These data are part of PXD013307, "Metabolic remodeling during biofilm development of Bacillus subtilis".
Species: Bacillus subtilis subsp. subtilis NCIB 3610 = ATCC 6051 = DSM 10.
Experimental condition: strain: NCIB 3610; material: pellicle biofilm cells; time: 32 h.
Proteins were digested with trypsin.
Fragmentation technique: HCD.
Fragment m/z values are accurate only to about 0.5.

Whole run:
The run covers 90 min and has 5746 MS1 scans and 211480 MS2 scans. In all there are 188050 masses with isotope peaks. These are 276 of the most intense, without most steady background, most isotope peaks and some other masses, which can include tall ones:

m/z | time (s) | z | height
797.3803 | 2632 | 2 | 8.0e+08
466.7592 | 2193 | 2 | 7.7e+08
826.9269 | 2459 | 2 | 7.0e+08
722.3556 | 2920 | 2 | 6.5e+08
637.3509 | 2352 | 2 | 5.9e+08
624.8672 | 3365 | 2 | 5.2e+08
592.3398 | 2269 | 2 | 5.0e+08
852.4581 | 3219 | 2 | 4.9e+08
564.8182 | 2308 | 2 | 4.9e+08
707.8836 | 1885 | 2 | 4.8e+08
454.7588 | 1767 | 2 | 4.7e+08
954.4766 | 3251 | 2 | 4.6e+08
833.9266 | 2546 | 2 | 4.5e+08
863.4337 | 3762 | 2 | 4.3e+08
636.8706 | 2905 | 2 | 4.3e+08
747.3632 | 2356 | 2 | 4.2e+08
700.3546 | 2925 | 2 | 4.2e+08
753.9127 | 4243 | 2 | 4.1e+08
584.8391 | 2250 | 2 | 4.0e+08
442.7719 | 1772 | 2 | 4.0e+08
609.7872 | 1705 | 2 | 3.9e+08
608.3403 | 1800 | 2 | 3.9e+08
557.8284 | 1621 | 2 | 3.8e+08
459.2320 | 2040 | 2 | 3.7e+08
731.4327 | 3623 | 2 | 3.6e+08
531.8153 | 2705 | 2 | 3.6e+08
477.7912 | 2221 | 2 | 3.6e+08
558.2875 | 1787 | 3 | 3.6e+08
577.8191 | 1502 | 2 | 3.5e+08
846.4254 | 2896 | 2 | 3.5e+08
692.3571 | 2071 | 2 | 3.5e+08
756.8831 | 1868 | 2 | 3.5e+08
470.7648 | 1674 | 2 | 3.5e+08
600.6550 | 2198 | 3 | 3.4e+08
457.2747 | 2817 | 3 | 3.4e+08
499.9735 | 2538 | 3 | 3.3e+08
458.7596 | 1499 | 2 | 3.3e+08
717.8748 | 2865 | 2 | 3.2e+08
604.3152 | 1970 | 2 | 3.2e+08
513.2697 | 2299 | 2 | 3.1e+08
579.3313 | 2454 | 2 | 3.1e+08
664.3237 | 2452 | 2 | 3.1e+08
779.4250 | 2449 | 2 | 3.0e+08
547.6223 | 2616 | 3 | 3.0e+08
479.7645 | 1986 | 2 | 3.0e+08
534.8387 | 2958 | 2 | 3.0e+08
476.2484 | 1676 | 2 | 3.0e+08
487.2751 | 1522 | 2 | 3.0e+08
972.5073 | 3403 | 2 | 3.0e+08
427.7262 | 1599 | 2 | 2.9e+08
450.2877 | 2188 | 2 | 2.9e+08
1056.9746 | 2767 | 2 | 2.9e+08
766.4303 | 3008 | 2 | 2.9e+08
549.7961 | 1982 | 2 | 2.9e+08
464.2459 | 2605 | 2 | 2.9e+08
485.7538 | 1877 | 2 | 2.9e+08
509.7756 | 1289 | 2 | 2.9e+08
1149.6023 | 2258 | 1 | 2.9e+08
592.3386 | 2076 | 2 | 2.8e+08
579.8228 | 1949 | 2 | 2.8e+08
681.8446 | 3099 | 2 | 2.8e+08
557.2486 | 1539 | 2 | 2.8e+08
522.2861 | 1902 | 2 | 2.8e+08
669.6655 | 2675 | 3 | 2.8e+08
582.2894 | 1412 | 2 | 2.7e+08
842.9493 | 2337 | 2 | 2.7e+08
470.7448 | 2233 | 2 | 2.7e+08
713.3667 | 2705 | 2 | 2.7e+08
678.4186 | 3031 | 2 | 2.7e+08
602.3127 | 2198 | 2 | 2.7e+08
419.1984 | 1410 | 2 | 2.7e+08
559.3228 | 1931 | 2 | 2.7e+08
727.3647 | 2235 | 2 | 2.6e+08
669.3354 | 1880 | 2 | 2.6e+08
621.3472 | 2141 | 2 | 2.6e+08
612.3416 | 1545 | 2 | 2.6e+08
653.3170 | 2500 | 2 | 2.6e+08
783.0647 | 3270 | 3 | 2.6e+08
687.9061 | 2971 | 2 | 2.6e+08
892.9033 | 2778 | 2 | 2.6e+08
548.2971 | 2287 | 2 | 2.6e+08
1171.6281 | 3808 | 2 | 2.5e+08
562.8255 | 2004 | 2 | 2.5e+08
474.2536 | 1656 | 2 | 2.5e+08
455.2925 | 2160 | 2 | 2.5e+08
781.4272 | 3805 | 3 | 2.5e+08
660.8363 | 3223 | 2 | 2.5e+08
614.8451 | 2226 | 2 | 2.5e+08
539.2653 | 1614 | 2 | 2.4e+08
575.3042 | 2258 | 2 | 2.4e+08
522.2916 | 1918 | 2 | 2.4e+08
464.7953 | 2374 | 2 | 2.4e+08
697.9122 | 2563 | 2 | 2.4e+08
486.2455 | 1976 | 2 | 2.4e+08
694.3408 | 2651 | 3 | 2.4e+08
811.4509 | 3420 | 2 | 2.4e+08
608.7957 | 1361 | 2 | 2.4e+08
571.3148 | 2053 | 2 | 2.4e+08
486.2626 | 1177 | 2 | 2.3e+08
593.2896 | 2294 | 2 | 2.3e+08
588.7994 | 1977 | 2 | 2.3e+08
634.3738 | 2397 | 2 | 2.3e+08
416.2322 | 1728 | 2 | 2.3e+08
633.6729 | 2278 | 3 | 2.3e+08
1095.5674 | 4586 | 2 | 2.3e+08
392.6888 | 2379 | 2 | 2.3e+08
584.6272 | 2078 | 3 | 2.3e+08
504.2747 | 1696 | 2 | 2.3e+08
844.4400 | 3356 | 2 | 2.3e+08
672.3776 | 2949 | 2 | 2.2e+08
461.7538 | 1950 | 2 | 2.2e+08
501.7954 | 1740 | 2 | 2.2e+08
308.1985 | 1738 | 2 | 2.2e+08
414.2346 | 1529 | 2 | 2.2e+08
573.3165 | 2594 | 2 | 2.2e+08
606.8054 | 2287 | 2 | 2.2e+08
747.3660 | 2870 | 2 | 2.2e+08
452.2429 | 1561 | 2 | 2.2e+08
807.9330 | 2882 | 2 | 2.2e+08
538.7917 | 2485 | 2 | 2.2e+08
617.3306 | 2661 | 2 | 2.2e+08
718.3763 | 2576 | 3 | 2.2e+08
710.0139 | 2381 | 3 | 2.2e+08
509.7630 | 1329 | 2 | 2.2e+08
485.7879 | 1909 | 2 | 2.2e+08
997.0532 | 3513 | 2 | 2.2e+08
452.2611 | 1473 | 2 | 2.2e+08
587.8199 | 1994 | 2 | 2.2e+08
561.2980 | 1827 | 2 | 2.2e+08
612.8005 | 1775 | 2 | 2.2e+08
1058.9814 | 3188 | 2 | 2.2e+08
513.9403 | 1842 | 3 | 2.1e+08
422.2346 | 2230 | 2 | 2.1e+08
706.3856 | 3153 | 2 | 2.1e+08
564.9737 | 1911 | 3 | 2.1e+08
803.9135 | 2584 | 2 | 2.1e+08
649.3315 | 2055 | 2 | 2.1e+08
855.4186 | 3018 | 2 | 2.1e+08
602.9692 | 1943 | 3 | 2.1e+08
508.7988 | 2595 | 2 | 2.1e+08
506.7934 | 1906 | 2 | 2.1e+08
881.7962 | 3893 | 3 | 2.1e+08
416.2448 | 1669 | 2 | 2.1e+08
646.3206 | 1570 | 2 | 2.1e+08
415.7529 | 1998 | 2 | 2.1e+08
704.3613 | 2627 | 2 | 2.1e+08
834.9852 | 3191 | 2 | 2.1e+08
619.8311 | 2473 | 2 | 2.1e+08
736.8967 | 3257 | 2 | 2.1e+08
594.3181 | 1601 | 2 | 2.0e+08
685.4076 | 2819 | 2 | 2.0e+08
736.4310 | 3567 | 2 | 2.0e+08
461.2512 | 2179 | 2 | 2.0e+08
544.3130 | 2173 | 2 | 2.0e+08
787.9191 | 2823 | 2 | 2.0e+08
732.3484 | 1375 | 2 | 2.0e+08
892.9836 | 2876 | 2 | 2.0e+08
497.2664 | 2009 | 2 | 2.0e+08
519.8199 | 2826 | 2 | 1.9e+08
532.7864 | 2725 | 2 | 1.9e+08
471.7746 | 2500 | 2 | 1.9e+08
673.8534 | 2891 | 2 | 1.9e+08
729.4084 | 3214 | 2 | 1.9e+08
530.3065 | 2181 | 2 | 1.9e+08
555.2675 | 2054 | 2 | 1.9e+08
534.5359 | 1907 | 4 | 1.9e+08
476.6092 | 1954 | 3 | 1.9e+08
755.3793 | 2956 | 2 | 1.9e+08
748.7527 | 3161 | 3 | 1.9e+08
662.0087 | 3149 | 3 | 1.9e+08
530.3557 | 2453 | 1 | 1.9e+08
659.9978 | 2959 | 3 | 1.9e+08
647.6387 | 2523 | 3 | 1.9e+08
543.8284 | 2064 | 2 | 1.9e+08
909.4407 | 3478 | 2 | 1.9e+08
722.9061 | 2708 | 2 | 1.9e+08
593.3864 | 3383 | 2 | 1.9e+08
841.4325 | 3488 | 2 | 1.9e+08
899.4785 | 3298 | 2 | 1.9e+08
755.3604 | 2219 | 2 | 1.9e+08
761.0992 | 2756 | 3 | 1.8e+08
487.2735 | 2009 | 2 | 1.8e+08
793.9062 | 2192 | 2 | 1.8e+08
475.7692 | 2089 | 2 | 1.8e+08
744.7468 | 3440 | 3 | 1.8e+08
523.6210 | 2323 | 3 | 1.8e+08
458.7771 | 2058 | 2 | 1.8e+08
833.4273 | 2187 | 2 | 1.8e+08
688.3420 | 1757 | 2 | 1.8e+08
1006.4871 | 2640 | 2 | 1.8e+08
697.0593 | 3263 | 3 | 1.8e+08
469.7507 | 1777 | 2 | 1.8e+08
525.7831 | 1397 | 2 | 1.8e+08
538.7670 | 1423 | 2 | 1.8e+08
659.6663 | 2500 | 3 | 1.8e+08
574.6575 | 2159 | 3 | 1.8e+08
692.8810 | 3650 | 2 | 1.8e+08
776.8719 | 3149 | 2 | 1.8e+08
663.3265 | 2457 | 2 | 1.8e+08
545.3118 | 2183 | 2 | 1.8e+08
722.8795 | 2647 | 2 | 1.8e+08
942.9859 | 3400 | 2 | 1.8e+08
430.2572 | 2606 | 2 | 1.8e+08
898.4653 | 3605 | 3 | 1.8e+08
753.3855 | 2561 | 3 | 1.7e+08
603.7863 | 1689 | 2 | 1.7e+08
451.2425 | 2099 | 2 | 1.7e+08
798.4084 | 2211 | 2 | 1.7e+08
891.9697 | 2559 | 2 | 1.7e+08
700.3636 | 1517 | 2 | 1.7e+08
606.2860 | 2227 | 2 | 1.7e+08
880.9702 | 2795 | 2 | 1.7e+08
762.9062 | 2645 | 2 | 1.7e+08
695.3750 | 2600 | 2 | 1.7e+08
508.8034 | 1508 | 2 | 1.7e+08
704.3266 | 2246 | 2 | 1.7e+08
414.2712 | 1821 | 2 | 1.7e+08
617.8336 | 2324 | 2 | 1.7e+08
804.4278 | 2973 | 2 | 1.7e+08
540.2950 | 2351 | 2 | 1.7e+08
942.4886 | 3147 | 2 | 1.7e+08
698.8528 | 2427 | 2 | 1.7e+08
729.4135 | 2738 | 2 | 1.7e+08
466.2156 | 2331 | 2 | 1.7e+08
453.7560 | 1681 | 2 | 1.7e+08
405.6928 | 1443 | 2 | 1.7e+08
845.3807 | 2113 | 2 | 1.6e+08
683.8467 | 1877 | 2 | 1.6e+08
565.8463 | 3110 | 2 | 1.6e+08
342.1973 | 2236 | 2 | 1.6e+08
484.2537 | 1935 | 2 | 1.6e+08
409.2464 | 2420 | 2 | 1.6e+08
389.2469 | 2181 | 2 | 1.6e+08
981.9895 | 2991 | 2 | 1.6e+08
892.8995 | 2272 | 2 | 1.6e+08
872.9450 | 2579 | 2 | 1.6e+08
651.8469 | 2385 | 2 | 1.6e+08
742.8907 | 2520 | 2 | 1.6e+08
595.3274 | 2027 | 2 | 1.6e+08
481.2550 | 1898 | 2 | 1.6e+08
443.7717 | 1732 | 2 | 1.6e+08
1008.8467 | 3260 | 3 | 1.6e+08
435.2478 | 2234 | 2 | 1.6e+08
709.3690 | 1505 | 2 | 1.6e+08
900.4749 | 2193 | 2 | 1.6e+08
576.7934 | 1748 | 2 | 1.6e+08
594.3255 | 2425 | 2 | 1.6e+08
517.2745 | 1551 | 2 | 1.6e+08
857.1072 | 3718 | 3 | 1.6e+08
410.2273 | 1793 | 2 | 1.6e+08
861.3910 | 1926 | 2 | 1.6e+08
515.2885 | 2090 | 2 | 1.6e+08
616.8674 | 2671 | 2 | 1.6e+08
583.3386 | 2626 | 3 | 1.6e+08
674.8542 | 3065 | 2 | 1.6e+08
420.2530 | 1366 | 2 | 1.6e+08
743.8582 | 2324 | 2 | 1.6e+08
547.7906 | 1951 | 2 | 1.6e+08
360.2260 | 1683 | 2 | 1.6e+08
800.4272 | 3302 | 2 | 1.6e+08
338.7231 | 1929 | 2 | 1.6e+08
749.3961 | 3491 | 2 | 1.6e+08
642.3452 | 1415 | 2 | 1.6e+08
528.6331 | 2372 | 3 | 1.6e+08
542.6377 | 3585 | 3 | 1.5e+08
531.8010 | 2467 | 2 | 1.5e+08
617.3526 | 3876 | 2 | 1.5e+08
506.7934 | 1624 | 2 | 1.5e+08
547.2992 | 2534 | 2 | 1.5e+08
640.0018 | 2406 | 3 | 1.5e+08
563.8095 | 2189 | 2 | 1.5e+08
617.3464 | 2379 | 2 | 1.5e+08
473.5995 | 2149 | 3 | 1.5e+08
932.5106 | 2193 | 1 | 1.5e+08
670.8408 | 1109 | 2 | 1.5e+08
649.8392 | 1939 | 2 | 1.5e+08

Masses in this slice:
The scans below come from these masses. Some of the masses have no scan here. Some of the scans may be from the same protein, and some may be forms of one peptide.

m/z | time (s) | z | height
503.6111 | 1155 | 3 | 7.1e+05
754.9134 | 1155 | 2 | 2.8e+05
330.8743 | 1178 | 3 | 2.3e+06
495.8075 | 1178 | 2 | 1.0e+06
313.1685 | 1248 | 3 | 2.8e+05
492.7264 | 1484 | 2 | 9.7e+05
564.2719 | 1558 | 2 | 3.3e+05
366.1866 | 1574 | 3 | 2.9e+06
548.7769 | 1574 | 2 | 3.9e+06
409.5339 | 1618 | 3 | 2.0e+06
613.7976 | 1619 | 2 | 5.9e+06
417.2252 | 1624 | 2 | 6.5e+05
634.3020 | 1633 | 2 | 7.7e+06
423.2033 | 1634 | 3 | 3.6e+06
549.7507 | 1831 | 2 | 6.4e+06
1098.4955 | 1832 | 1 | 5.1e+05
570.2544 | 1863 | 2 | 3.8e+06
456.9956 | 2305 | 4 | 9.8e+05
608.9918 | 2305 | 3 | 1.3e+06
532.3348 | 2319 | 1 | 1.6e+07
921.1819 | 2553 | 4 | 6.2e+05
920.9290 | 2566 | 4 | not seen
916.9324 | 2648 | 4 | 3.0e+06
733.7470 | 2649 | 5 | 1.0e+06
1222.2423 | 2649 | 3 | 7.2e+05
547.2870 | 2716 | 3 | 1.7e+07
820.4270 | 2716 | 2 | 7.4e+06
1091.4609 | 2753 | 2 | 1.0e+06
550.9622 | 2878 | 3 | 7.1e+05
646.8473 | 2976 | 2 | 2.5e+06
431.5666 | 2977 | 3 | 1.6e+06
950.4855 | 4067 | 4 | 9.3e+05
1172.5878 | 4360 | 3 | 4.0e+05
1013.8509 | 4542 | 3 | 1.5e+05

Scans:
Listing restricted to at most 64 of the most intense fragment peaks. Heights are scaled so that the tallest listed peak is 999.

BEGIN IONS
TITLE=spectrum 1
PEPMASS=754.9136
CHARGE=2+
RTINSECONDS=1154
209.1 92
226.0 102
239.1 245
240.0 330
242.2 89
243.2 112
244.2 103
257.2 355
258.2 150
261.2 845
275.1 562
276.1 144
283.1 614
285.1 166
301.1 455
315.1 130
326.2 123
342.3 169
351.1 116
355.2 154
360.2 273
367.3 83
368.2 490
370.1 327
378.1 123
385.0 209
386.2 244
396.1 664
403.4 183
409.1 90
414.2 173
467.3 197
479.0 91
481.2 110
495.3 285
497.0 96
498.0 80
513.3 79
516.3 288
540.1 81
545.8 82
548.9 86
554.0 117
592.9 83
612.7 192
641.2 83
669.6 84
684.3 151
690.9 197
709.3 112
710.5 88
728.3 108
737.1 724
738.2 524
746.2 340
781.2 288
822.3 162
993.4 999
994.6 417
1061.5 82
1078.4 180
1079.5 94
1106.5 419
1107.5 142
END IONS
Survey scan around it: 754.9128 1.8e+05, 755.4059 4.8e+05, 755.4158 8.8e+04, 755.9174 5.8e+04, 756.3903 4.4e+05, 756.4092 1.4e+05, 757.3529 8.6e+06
Candidate: GNLPNREPDIQKK (prob. 0.99)
Peak annotations:
257.2  a3+ or y2-H2O+
275.1  y2+
285.1  b3+
516.3  y4+
612.7  y10++
728.3  y6+
746.2  parent-H2O++
781.2  b7+
993.4  b9+
1106.5  b10+
1107.5  b10+ isotope

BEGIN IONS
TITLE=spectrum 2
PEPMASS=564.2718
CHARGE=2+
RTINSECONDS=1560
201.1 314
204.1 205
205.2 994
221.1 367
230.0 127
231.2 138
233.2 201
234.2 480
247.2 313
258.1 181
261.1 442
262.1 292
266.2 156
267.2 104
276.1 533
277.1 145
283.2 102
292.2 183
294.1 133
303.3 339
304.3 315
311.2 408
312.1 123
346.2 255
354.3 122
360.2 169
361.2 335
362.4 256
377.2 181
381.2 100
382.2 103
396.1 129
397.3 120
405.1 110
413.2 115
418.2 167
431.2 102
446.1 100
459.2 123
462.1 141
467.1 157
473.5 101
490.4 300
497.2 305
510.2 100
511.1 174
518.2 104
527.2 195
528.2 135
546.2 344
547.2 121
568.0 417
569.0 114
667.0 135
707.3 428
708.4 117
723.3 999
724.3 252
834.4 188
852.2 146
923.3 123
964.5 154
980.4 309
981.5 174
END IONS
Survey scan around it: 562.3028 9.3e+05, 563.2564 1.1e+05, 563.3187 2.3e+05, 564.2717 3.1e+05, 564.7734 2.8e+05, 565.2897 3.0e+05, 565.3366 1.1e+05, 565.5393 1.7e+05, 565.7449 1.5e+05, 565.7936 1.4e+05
Candidate: unknown

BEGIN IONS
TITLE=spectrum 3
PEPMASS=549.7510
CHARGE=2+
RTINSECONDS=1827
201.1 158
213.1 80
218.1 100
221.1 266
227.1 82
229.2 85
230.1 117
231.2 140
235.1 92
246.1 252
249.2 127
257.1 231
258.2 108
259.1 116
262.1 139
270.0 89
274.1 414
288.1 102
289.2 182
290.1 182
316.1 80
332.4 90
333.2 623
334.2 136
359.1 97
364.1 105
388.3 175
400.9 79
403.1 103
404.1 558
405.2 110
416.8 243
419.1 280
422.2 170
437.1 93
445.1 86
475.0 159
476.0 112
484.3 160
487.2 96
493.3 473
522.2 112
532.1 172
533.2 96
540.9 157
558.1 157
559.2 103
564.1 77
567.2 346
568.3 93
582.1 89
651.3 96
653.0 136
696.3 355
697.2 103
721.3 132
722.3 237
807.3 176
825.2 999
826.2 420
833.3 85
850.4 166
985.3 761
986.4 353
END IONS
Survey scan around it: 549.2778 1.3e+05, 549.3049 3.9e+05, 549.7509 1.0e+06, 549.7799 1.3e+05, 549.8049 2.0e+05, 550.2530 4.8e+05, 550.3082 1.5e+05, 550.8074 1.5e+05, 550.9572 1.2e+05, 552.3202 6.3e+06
Candidate: LC[Carbamidomethyl]EEYAWK (prob. 0.99)
Peak annotations:
246.1  a2+
274.1  b2+
316.1  y2-NH3+
333.2  y2+
403.1  b3+
404.1  y3+
405.2  y3+ isotope
493.3  y7++
532.1  b4+
540.9  parent-H2O++
567.2  y4+
568.3  y4+ isotope
696.3  y5+
697.2  y5+ isotope
807.3  y6-H2O+
825.2  y6+
826.2  y6+ isotope
985.3  y7+
986.4  y7+ isotope

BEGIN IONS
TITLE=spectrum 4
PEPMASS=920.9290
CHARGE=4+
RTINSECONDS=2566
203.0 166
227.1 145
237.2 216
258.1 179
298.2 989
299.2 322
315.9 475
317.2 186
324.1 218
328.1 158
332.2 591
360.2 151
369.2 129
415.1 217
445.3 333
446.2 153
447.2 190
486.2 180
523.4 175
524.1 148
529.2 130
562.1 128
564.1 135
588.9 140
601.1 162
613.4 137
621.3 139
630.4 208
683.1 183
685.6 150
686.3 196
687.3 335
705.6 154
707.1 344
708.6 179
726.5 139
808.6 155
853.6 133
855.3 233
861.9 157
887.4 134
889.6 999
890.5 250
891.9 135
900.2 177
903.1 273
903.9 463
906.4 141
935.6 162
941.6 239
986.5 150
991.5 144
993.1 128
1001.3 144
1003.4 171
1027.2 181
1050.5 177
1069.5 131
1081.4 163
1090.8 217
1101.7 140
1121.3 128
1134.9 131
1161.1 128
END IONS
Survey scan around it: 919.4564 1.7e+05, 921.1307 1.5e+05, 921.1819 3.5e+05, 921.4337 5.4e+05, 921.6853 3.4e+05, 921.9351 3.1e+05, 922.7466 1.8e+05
Candidate: DSLVM[Oxidation]LGEHVTTDAGTGC[Carbamidomethyl]VHTAPGHGEDDFIIGQK (prob. 0.90)
Peak annotations:
203.0  b2+
258.1  y2-NH3+
298.2  b3-H2O+
315.9  b3+
332.2  y3+
415.1  b4+
445.3  y4+
562.1  b5+
687.3  y6-H2O+
808.6  b24+++
991.5  y18++
1134.9  b22++

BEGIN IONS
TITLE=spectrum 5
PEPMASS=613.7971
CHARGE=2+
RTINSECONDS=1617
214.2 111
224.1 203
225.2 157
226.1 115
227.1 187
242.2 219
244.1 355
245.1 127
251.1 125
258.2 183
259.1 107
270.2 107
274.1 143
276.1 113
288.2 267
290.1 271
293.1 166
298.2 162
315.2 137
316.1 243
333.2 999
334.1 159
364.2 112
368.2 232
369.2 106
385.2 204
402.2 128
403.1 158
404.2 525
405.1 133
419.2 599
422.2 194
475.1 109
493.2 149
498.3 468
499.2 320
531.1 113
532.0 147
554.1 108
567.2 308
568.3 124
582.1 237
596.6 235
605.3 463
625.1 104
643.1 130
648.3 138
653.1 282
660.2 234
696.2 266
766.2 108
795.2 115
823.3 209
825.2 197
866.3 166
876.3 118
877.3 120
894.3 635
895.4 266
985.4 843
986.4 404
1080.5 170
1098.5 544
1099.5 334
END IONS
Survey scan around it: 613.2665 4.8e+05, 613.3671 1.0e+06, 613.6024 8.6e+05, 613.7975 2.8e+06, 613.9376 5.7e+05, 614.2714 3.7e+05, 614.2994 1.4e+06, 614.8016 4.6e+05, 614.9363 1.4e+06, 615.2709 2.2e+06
Against scan 3, this peptide measures about 128.09 Da heavier. Recurring here: scan 3's y2+, y3+, y4+, y5+, y6+, y7+ and y7++. Shifted by that mass: that scan's b2+ to 402.2 (b3+ here), b3+ to 531.1 (b4+ here), b4+ to 660.2 (b5+ here).
Candidate: KLC[Carbamidomethyl]EEYAWK (prob. 0.99)
Peak annotations:
214.2  a2+
224.1  b2-H2O+
242.2  b2+
315.2  y2-H2O+
316.1  y2-NH3+
333.2  y2+
385.2  b3-NH3+
402.2  b3+
404.2  y3+
405.1  y3+ isotope
493.2  y7++
531.1  b4+
567.2  y4+
568.3  y4+ isotope
660.2  b5+
696.2  y5+
823.3  b6+
825.2  y6+
876.3  b7-H2O+
877.3  b7-NH3+
894.3  b7+
895.4  b7+ isotope
985.4  y7+
986.4  y7+ isotope
1080.5  b8+
1098.5  y8+
1099.5  y8+ isotope

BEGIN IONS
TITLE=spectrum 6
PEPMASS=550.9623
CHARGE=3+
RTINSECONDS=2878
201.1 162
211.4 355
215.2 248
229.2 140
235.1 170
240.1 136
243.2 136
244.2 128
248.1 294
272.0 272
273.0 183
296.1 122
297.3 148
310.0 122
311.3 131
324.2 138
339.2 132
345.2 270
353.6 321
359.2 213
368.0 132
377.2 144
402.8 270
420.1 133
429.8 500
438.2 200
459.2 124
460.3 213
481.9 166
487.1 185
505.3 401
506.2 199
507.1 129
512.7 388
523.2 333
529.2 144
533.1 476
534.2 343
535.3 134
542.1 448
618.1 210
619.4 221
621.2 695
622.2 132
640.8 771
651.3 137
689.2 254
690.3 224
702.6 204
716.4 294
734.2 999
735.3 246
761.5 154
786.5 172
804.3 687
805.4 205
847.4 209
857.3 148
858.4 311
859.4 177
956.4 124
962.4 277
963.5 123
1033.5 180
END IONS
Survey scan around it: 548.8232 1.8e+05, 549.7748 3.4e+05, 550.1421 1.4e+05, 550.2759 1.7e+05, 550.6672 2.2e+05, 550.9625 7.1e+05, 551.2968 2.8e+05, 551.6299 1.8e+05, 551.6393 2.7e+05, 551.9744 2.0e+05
Candidate: DFRSDLLDAIKETK (prob. 0.99)
Peak annotations:
235.1  a2+
248.1  y2+
311.3  b5++
377.2  y3+
402.8  y7++
459.2  y8++
481.9  b8++
505.3  y4+
512.7  y13+++
618.1  y5+
621.2  b5+
622.2  b5+ isotope
689.2  y6+
702.6  b12++
734.2  b6+
735.3  b6+ isotope
804.3  y7+
805.4  y7+ isotope
847.4  b7+
962.4  b8+
963.5  b8+ isotope
1033.5  b9+

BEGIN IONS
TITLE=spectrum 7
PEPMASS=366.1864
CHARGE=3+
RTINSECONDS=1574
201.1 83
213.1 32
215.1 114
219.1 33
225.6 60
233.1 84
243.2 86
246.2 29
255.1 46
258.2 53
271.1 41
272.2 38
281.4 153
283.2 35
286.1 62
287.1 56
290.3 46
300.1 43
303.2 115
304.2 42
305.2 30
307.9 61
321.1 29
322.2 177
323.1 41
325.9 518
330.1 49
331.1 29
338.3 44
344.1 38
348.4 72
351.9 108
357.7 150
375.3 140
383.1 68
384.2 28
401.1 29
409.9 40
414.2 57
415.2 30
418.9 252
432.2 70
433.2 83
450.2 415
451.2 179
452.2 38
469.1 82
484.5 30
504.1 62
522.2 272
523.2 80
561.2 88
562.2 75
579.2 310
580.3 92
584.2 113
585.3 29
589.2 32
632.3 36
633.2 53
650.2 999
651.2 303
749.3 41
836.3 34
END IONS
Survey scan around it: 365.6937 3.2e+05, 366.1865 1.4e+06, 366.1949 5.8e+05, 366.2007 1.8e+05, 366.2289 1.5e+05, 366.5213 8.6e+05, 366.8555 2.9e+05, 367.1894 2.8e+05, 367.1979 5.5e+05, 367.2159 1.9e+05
Candidate: EMSVAEFRK (prob. 0.99)
Peak annotations:
215.1  b4-H2O++
233.1  a2+
243.2  b2-H2O+
303.2  y2+
325.9  y5++
375.3  y6++
418.9  y7++
433.2  y3-NH3+
450.2  y3+
579.2  y4+
580.3  y4+ isotope
650.2  y5+
651.2  y5+ isotope
749.3  y6+
836.3  y7+

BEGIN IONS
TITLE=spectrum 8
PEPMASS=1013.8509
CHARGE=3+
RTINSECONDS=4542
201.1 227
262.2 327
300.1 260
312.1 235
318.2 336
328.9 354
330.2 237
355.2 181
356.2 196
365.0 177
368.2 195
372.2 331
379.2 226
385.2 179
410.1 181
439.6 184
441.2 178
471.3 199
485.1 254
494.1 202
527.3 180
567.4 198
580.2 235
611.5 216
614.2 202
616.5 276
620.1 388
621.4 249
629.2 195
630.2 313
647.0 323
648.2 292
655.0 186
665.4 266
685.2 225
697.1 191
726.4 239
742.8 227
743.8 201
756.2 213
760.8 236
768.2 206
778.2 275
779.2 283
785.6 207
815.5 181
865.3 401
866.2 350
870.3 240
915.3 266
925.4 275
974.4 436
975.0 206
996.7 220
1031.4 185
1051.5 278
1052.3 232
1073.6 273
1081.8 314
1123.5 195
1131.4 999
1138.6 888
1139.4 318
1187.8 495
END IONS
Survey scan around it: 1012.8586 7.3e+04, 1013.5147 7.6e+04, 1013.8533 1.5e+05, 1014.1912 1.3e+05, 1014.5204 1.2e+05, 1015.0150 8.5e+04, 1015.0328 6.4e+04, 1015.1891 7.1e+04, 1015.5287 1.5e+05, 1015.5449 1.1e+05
Candidate: no reliable match

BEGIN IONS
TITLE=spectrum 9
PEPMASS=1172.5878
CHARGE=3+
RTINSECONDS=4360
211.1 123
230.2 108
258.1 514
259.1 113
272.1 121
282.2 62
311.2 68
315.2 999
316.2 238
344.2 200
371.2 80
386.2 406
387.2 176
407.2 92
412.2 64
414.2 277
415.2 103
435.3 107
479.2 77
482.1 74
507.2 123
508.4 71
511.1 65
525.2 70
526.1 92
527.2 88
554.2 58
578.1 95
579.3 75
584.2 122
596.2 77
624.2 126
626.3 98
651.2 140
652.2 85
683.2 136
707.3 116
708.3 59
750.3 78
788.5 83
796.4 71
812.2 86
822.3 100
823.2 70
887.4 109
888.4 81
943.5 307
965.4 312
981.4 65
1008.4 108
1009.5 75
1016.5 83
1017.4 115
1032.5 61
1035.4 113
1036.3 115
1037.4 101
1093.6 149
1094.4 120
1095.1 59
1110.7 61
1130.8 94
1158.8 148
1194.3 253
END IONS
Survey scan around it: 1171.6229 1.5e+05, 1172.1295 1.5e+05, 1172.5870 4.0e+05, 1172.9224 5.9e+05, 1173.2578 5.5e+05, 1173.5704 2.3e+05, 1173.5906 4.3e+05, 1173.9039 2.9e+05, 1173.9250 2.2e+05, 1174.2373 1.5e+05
Candidate: AWGVPIPVFYAEN[Deamidated]GEPVITDETIEHVSELFR (prob. 0.40)
Peak annotations:
230.2  a2+
258.1  b2+
315.2  b3+
386.2  a4+
414.2  b4+
415.2  b4+ isotope
435.3  y3+
511.1  b5+
624.2  b6+
651.2  y5+
750.3  y6+
788.5  y13++
887.4  y7+
1016.5  y8+
1036.3  y18++
1093.6  y19++
1194.3  b22++

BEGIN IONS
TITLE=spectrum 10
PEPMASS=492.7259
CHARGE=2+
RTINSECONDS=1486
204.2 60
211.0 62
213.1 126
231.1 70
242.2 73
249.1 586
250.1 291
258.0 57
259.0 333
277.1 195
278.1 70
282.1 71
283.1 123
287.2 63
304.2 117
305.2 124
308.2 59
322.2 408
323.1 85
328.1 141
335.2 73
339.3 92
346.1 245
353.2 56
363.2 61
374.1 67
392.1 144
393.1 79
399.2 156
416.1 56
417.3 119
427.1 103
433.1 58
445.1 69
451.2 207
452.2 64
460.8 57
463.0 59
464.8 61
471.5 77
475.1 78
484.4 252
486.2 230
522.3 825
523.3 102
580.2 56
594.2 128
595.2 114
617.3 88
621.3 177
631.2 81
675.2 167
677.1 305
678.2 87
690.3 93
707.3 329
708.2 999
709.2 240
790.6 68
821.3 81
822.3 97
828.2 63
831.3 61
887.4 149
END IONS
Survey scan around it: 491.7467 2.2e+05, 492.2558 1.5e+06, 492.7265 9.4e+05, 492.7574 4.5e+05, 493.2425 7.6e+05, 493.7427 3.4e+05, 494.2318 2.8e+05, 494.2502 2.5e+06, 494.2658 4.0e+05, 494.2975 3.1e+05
Candidate: EM[Oxidation]SVAEFR (prob. 0.99)
Peak annotations:
249.1  a2+
259.0  b2-H2O+
277.1  b2+
304.2  y2-H2O+
305.2  y2-NH3+
322.2  y2+
346.1  b3-H2O+
433.1  y3-H2O+
445.1  b4-H2O+
451.2  y3+
452.2  y3+ isotope
522.3  y4+
523.3  y4+ isotope
621.3  y5+
690.3  y6-H2O+
708.2  y6+
709.2  y6+ isotope

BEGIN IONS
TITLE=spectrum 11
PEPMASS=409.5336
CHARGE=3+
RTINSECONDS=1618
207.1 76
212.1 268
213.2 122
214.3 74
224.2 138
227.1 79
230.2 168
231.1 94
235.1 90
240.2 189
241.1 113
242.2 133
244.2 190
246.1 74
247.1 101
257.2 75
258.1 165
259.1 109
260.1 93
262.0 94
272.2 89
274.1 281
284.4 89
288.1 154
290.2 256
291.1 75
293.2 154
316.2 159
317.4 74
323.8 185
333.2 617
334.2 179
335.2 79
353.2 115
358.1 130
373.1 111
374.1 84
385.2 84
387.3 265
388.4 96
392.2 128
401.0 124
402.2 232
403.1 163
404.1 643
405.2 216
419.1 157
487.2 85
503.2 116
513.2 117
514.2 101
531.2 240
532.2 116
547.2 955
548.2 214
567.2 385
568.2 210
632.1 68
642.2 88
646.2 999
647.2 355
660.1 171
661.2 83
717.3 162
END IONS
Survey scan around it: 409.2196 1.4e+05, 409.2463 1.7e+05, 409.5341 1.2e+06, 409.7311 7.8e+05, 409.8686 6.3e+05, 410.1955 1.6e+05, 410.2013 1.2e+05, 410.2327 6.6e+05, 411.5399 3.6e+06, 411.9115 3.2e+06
Same neutral mass as scan 5, in a different charge state and at about the same time. Recurring here: scan 5's b2+, b3+, b4+, y2+, y3+ and y4+.
Candidate: KLC[Carbamidomethyl]EEYAWK (prob. 0.98)
Peak annotations:
242.2  b2+
257.2  b4-H2O++
284.4  y4++
333.2  y2+
402.2  b3+
404.1  y3+
405.2  y3+ isotope
531.2  b4+
567.2  y4+
642.2  b5-H2O+

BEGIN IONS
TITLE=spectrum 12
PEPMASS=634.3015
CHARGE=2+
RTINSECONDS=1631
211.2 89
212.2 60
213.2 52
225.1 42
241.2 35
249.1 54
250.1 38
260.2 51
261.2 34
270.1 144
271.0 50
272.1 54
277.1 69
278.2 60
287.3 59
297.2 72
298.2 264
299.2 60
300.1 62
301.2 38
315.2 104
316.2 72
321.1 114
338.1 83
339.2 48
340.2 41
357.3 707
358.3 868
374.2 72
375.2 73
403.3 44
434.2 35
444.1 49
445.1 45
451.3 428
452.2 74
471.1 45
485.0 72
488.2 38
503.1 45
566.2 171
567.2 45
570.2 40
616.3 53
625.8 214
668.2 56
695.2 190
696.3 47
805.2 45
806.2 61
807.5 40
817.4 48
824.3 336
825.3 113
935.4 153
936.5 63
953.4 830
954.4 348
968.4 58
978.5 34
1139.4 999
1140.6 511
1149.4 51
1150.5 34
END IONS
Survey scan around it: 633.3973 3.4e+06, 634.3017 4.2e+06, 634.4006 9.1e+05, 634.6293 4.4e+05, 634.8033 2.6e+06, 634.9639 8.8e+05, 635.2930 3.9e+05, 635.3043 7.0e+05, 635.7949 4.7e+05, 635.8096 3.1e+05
Candidate: KWEEEDIYR (prob. 0.99)
Peak annotations:
297.2  b2-H2O+
298.2  b2-NH3+
315.2  b2+
321.1  y2-NH3+
338.1  y2+
434.2  y3-NH3+
444.1  b3+
451.3  y3+
452.2  y3+ isotope
566.2  y4+
567.2  y4+ isotope
570.2  y8++
695.2  y5+
696.3  y5+ isotope
806.2  y6-H2O+
817.4  b6+
824.3  y6+
825.3  y6+ isotope
935.4  y7-H2O+
936.5  y7-H2O+ isotope
953.4  y7+
954.4  y7+ isotope
1139.4  y8+
1140.6  y8+ isotope

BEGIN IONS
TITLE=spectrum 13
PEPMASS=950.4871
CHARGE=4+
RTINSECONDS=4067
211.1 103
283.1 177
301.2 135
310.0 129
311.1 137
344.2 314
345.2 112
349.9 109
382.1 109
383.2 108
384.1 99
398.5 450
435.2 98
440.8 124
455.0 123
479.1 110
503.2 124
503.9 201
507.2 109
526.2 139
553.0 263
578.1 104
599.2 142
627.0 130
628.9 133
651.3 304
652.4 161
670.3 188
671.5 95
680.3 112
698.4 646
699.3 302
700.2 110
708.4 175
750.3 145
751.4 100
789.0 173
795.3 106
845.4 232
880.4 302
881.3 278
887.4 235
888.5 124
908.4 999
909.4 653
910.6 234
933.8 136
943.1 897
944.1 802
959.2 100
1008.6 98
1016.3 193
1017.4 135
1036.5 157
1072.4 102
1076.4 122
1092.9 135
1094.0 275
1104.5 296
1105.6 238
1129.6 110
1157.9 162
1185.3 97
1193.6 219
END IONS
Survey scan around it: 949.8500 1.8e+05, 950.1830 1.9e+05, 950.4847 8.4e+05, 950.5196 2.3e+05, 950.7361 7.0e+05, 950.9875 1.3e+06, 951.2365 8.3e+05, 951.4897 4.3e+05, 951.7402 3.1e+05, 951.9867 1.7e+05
Candidate: QRAWGVPIPVFYAENGEPVITDETIEHVSELFR (prob. 0.98)
Peak annotations:
349.9  b6++
398.5  b7++
435.2  y3+
503.2  b9++
553.0  b10++
599.2  b5+
651.3  y5+
652.4  y5+ isotope
670.3  a6+
680.3  b6-H2O+ or y11++
698.4  b6+
699.3  b6+ isotope
750.3  y6+
795.3  b7+
887.4  y7+
888.5  y7+ isotope
908.4  b8+
909.4  b8+ isotope
943.1  y16++
1016.3  y8+
1017.4  y8+ isotope
1092.9  y19++
1104.5  b10+
1105.6  b10+ isotope
1129.6  y9+

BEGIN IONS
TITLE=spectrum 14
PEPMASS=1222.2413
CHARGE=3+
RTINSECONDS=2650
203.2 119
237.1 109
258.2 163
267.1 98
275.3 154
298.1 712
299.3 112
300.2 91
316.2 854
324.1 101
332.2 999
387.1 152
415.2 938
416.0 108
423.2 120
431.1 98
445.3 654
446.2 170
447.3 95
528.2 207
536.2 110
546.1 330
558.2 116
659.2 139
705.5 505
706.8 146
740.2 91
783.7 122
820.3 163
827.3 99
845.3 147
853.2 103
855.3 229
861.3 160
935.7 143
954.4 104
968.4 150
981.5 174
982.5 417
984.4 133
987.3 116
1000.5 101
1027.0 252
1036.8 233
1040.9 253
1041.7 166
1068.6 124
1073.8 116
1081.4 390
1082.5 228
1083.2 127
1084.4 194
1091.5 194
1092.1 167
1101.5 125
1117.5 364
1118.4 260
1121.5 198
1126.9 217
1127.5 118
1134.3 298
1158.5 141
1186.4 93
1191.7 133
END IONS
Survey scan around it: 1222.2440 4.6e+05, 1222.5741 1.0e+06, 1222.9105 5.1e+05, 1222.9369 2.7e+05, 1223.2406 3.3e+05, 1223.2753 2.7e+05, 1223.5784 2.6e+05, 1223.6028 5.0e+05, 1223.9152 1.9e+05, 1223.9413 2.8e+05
Compared with scan 4, this peptide measures about 15.98 Da lighter. Shared peaks include that scan's b2+, b3+, b4+, y3+ and y4+. Moved by the same mass, divided by the ion's charge: scan 4's b5+ to 546.1, b22++ to 1126.9.
Candidate: DSLVMLGEHVTTDAGTGC[Carbamidomethyl]VHTAPGHGEDDFIIGQK (prob. 0.99)
Peak annotations:
203.2  b2+
275.3  y2+
298.1  b3-H2O+
316.2  b3+
332.2  y3+
415.2  b4+
416.0  b4+ isotope
445.3  y4+
446.2  y4+ isotope
528.2  b5-H2O+
546.1  b5+
558.2  y5+
705.5  y6+
706.8  y13++
820.3  y7+
827.3  b8-H2O+
845.3  b8+
954.4  a9+
982.5  b9+
1040.9  b20++
1081.4  b10+
1082.5  b10+ isotope
1091.5  b21++
1117.5  y32+++
1121.5  y10+
1126.9  b22++
1134.3  y22++
1191.7  y23++

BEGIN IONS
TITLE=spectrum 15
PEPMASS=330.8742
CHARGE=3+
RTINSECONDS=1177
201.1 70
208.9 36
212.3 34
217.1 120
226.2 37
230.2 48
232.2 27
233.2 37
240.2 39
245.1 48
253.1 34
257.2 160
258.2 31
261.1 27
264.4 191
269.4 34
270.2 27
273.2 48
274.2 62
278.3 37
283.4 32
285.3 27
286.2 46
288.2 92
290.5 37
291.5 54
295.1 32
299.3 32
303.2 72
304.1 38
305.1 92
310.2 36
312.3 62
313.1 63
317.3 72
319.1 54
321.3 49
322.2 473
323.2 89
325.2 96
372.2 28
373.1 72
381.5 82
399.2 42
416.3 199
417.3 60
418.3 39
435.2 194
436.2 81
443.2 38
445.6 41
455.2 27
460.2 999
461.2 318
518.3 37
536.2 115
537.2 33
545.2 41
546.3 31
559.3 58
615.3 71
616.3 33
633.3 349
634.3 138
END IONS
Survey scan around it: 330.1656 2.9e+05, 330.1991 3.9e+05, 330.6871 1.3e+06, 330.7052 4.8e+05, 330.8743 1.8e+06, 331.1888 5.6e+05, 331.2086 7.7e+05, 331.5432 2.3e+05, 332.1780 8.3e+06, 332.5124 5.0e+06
Candidate: TKKPTIFR (prob. 0.99)
Peak annotations:
230.2  b2+
305.1  y2-NH3+
322.2  y2+
325.2  parent-H2O+++
381.5  y6++
435.2  y3+
455.2  b4+
536.2  y4+
537.2  y4+ isotope
633.3  y5+
634.3  y5+ isotope

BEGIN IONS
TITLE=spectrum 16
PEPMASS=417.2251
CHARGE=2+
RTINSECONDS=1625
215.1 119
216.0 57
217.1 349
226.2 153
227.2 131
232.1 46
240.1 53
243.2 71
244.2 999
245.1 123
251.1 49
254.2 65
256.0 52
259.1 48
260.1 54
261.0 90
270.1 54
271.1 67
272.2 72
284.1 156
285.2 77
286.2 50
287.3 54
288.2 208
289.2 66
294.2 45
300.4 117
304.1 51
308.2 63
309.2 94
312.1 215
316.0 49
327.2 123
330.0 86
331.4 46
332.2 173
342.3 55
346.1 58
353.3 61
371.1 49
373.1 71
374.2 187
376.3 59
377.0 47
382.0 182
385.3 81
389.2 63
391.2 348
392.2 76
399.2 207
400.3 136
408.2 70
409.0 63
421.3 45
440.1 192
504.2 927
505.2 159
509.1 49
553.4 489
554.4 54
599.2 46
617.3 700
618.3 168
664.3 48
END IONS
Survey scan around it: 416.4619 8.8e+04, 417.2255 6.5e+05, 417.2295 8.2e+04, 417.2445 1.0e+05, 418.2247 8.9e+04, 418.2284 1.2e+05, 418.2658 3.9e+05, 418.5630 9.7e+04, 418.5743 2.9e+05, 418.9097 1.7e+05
Candidate: DTLLM[Oxidation]PK (prob. 0.95)
Peak annotations:
217.1  b2+
226.2  y2-H2O+
244.2  y2+
309.2  y5++
312.1  b3-H2O+
374.2  y3-NH3+
391.2  y3+
392.2  y3+ isotope
504.2  y4+
505.2  y4+ isotope
617.3  y5+
618.3  y5+ isotope

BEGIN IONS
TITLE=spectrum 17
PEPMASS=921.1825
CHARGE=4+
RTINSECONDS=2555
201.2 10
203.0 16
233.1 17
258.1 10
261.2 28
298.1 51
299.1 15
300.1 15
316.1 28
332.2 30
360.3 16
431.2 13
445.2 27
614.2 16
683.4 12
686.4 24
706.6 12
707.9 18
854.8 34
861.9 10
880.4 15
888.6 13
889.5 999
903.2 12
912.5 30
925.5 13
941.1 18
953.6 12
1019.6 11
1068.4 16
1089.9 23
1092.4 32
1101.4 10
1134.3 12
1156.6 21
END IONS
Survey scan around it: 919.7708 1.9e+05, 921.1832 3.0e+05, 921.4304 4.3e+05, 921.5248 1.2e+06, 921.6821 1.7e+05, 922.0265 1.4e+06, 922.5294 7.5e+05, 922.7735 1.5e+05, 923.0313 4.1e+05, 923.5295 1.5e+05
Candidate: DSLVM[Oxidation]LGEHVTTDAGTGC[Carbamidomethyl]VHTAPGHGEDDFIIGQK selected as M+1 (prob. 0.90)
Peak annotations:
298.1  b3-H2O+
316.1  b3+
332.2  y3+
445.2  y4+
889.5  y26-H2O+++ or y26-NH3+++

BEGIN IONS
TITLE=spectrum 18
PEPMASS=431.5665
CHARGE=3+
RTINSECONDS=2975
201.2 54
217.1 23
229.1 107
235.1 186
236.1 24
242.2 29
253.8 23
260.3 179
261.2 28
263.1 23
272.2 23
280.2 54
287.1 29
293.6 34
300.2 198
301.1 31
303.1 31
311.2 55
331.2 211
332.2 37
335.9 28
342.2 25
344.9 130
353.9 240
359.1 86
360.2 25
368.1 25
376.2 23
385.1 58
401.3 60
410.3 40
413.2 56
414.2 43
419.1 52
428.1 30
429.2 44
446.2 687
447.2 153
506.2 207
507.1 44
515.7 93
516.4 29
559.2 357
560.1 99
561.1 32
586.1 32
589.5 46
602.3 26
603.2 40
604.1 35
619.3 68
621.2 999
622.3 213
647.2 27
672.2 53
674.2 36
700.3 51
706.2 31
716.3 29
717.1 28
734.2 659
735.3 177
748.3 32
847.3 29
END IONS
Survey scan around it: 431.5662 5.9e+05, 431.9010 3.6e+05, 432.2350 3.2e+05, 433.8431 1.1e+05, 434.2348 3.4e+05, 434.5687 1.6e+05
Relative to scan 6, the neutral mass is about 358.19 Da lighter. The peaks in common include scan 6's b5+, b6+ and b7+. Moved by the same mass, divided by the ion's charge: scan 6's y5+ to 260.3 (y2+ here), y6+ to 331.2 (y3+ here), y7+ to 446.2 (y4+ here), y8++ to 280.2 (y5++ here).
Candidate: DFRSDLLDAIK (prob. 0.99)
Peak annotations:
235.1  a2+
242.2  y2-H2O+
260.3  y2+
263.1  b2+
280.2  y5++
331.2  y3+
359.1  b6-NH3++ or b6-H2O++
419.1  b3+
446.2  y4+
447.2  y4+ isotope
506.2  b4+
507.1  b4+ isotope
515.7  y9++
559.2  y5+
560.1  y5+ isotope
603.2  b5-H2O+
621.2  b5+
622.3  b5+ isotope
716.3  b6-H2O+
734.2  b6+
735.3  b6+ isotope
847.3  b7+

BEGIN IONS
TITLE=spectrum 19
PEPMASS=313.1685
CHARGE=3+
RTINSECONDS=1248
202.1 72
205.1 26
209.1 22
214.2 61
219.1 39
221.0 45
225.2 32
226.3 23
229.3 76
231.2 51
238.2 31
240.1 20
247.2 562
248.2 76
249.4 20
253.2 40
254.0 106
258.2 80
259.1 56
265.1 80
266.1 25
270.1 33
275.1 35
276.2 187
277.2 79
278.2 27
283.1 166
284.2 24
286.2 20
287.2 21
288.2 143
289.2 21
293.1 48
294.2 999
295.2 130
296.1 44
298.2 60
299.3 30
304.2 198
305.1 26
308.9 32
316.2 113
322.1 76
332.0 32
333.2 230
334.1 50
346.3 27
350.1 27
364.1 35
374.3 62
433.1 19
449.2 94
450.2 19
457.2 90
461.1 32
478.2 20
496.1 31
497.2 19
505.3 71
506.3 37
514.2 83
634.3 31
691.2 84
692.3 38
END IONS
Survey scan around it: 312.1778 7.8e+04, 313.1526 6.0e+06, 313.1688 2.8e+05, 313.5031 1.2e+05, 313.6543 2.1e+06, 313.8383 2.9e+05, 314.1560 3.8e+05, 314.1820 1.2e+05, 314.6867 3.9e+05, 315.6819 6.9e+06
Candidate: VFGEMAKR (prob. 0.90)
Peak annotations:
247.2  b2+
253.2  y4++
276.2  a3+
283.1  b5++
304.2  b3+
374.3  y3+
505.3  y4+
634.3  y5+
691.2  y6+
692.3  y6+ isotope

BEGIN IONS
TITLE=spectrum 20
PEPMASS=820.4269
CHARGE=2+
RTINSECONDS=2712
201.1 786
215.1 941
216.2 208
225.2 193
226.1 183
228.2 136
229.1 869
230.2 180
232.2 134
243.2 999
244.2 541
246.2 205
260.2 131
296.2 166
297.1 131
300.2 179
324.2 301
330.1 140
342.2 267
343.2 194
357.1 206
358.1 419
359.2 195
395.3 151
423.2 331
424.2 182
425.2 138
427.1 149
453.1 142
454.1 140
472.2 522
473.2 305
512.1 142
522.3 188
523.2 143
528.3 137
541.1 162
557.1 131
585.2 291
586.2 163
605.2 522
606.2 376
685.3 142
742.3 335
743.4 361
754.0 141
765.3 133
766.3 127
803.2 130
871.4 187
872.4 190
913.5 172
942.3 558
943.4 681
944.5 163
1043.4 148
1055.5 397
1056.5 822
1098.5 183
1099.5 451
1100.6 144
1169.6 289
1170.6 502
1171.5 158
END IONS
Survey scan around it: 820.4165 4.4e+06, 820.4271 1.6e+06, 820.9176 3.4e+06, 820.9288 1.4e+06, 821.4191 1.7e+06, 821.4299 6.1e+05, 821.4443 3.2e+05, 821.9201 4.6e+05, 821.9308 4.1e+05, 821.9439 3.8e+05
Candidate: DLENIIAEHPLYGR (prob. 0.99)
Peak annotations:
201.1  a2+
229.1  b2+
232.2  y2+
330.1  a3+
358.1  b3+
395.3  y3+
472.2  b4+
528.3  y9++
585.2  b5+
605.2  y5+
742.3  y6+
871.4  y7+
942.3  y8+
1055.5  y9+

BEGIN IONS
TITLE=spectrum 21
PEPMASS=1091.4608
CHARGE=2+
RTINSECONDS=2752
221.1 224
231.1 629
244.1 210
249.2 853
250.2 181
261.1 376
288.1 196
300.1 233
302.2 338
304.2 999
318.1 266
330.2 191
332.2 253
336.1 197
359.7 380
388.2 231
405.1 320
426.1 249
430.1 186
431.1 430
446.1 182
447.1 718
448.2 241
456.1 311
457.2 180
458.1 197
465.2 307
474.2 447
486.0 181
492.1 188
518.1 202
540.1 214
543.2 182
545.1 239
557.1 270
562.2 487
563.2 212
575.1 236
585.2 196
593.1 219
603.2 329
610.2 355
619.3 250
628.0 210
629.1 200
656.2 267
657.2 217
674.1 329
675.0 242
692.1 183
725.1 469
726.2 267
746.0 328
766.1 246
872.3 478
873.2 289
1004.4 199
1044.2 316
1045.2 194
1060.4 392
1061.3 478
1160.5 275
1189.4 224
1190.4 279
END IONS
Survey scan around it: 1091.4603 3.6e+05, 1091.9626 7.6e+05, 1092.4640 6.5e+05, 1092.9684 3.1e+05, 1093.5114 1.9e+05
Candidate: GVM[Oxidation]TSEAPGFEGMFYDDANK (prob. 0.99)
Peak annotations:
244.1  y2-NH3+
261.1  y2+
332.2  y3+
405.1  b4+
430.1  y4-NH3+
447.1  y4+
448.2  y4+ isotope
474.2  b5-H2O+
492.1  b5+
545.1  y5-NH3+
562.2  y5+
563.2  y5+ isotope
603.2  b6-H2O+
692.1  b7+
725.1  y6+
726.2  y6+ isotope
746.0  y13++
872.3  y7+
873.2  y7+ isotope
1060.4  y9+
1189.4  y10+

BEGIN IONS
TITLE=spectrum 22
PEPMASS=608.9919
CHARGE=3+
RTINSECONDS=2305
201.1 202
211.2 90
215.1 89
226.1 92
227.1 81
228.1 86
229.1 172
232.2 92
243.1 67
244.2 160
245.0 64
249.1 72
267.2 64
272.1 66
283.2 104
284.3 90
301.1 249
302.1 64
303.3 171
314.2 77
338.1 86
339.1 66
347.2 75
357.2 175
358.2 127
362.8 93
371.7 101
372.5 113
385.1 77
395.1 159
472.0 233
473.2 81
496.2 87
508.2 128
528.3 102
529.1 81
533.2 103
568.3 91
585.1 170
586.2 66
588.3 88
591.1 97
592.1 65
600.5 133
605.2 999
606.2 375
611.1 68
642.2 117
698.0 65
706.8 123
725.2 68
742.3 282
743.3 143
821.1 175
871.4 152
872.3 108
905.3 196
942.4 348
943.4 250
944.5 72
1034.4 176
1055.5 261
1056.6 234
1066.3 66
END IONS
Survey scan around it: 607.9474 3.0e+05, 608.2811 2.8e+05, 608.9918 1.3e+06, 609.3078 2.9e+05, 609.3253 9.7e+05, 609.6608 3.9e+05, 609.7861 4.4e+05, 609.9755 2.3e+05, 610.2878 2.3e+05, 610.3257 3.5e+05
Compared with scan 20, the neutral mass is about 185.11 Da heavier. Shared peaks include that scan's y2+, y3+, y5+, y6+, y7+, y8+, y9+ and y9++.
Candidate: GKDLENIIAEHPLYGR (prob. 0.99)
Peak annotations:
232.2  y2+
272.1  b5++
283.2  b3-H2O+
301.1  b3+
303.3  y5++
371.7  y6++
395.1  y3+
472.0  y8++
508.2  y4+
528.3  y9++
533.2  b10-H2O++
585.1  y10++
605.2  y5+
606.2  y5+ isotope
706.8  y12++ or b13-H2O++
742.3  y6+
743.3  y6+ isotope
871.4  y7+
872.3  y7+ isotope
942.4  y8+
943.4  y8+ isotope
1055.5  y9+

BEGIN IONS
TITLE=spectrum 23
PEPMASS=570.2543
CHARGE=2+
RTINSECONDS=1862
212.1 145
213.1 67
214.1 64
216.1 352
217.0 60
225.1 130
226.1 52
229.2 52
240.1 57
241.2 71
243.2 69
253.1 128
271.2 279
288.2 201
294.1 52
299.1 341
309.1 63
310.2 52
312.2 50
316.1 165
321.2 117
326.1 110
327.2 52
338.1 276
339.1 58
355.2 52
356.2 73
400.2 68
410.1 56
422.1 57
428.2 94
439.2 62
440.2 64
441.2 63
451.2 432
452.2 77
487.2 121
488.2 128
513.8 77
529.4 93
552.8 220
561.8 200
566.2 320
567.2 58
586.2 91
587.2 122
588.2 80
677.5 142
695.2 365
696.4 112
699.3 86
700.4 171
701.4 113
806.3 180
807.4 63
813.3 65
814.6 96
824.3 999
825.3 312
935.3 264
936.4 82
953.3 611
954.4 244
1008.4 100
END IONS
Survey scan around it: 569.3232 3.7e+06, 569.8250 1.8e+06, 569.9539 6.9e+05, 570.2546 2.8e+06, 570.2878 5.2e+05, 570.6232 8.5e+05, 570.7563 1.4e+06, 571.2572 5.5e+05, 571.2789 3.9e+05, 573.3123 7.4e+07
Compared with scan 12, the neutral mass is about 128.09 Da lighter. Shared peaks include scan 12's y2+, y3+, y4+, y5+, y6+ and y7+. Shifted by that mass: that scan's b3+ to 316.1 (b2+ here).
Candidate: WEEEDIYR (prob. 0.99)
Peak annotations:
288.2  a2+
316.1  b2+
338.1  y2+
451.2  y3+
452.2  y3+ isotope
566.2  y4+
567.2  y4+ isotope
695.2  y5+
696.4  y5+ isotope
806.3  y6-H2O+
807.4  y6-H2O+ isotope
824.3  y6+
825.3  y6+ isotope
935.3  y7-H2O+
936.4  y7-H2O+ isotope
953.3  y7+
954.4  y7+ isotope

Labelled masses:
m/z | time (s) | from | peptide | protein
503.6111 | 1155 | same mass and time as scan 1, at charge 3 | GNLPNREPDIQKK | ileS
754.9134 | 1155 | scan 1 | GNLPNREPDIQKK | ileS
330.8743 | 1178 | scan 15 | TKKPTIFR | ileS
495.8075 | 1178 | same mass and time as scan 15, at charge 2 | TKKPTIFR | ileS
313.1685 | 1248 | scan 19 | VFGEMAKR | ileS
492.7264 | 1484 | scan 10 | EM[Oxidation]SVAEFR | ileS
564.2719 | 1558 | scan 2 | no label | -
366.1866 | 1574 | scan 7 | EMSVAEFRK | ileS
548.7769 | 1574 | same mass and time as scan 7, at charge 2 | EMSVAEFRK | ileS
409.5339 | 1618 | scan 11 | KLC[Carbamidomethyl]EEYAWK | ileS
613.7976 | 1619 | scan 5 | KLC[Carbamidomethyl]EEYAWK | ileS
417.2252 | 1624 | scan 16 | DTLLM[Oxidation]PK | ileS
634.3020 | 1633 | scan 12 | KWEEEDIYR | ileS
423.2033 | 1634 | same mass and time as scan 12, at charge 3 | KWEEEDIYR | ileS
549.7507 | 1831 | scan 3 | LC[Carbamidomethyl]EEYAWK | ileS
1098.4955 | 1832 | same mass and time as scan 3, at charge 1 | LC[Carbamidomethyl]EEYAWK | ileS
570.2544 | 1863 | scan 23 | WEEEDIYR | ileS
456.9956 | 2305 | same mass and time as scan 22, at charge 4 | GKDLENIIAEHPLYGR | ileS
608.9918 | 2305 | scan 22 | GKDLENIIAEHPLYGR | ileS
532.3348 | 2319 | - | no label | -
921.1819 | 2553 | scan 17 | DSLVM[Oxidation]LGEHVTTDAGTGC[Carbamidomethyl]VHTAPGHGEDDFIIGQK selected as M+1 | ileS
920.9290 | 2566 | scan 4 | DSLVM[Oxidation]LGEHVTTDAGTGC[Carbamidomethyl]VHTAPGHGEDDFIIGQK | ileS
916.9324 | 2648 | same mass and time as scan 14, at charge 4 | DSLVMLGEHVTTDAGTGC[Carbamidomethyl]VHTAPGHGEDDFIIGQK | ileS
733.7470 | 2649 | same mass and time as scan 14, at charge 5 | DSLVMLGEHVTTDAGTGC[Carbamidomethyl]VHTAPGHGEDDFIIGQK | ileS
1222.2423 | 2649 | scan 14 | DSLVMLGEHVTTDAGTGC[Carbamidomethyl]VHTAPGHGEDDFIIGQK | ileS
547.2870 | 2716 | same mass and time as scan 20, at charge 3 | DLENIIAEHPLYGR | ileS
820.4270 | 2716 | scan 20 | DLENIIAEHPLYGR | ileS
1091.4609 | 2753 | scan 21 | GVM[Oxidation]TSEAPGFEGMFYDDANK | ileS
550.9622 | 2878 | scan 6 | DFRSDLLDAIKETK | ileS
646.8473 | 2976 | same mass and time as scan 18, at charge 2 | DFRSDLLDAIK | ileS
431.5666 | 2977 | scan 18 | DFRSDLLDAIK | ileS
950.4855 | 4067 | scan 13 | QRAWGVPIPVFYAENGEPVITDETIEHVSELFR | ileS
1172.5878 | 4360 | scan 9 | AWGVPIPVFYAEN[Deamidated]GEPVITDETIEHVSELFR (only a guess) | ileS, if the peptide is right
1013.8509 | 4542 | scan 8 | no label | -

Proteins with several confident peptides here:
- Scans 1, 3, 4, 5, 6, 7, 10, 11, 12, 13, 14, 15, 16, 17, 18, 19, 20, 21, 22 and 23: 17 peptides of Isoleucine--tRNA ligase (ileS, Q45477). These scans cover residues 5-11, 18-38, 115-131, 167-174, 289-339, 352-371, 399-406, 417-430 and 455-487 of its 921 residues. Scan 9 may belong here too.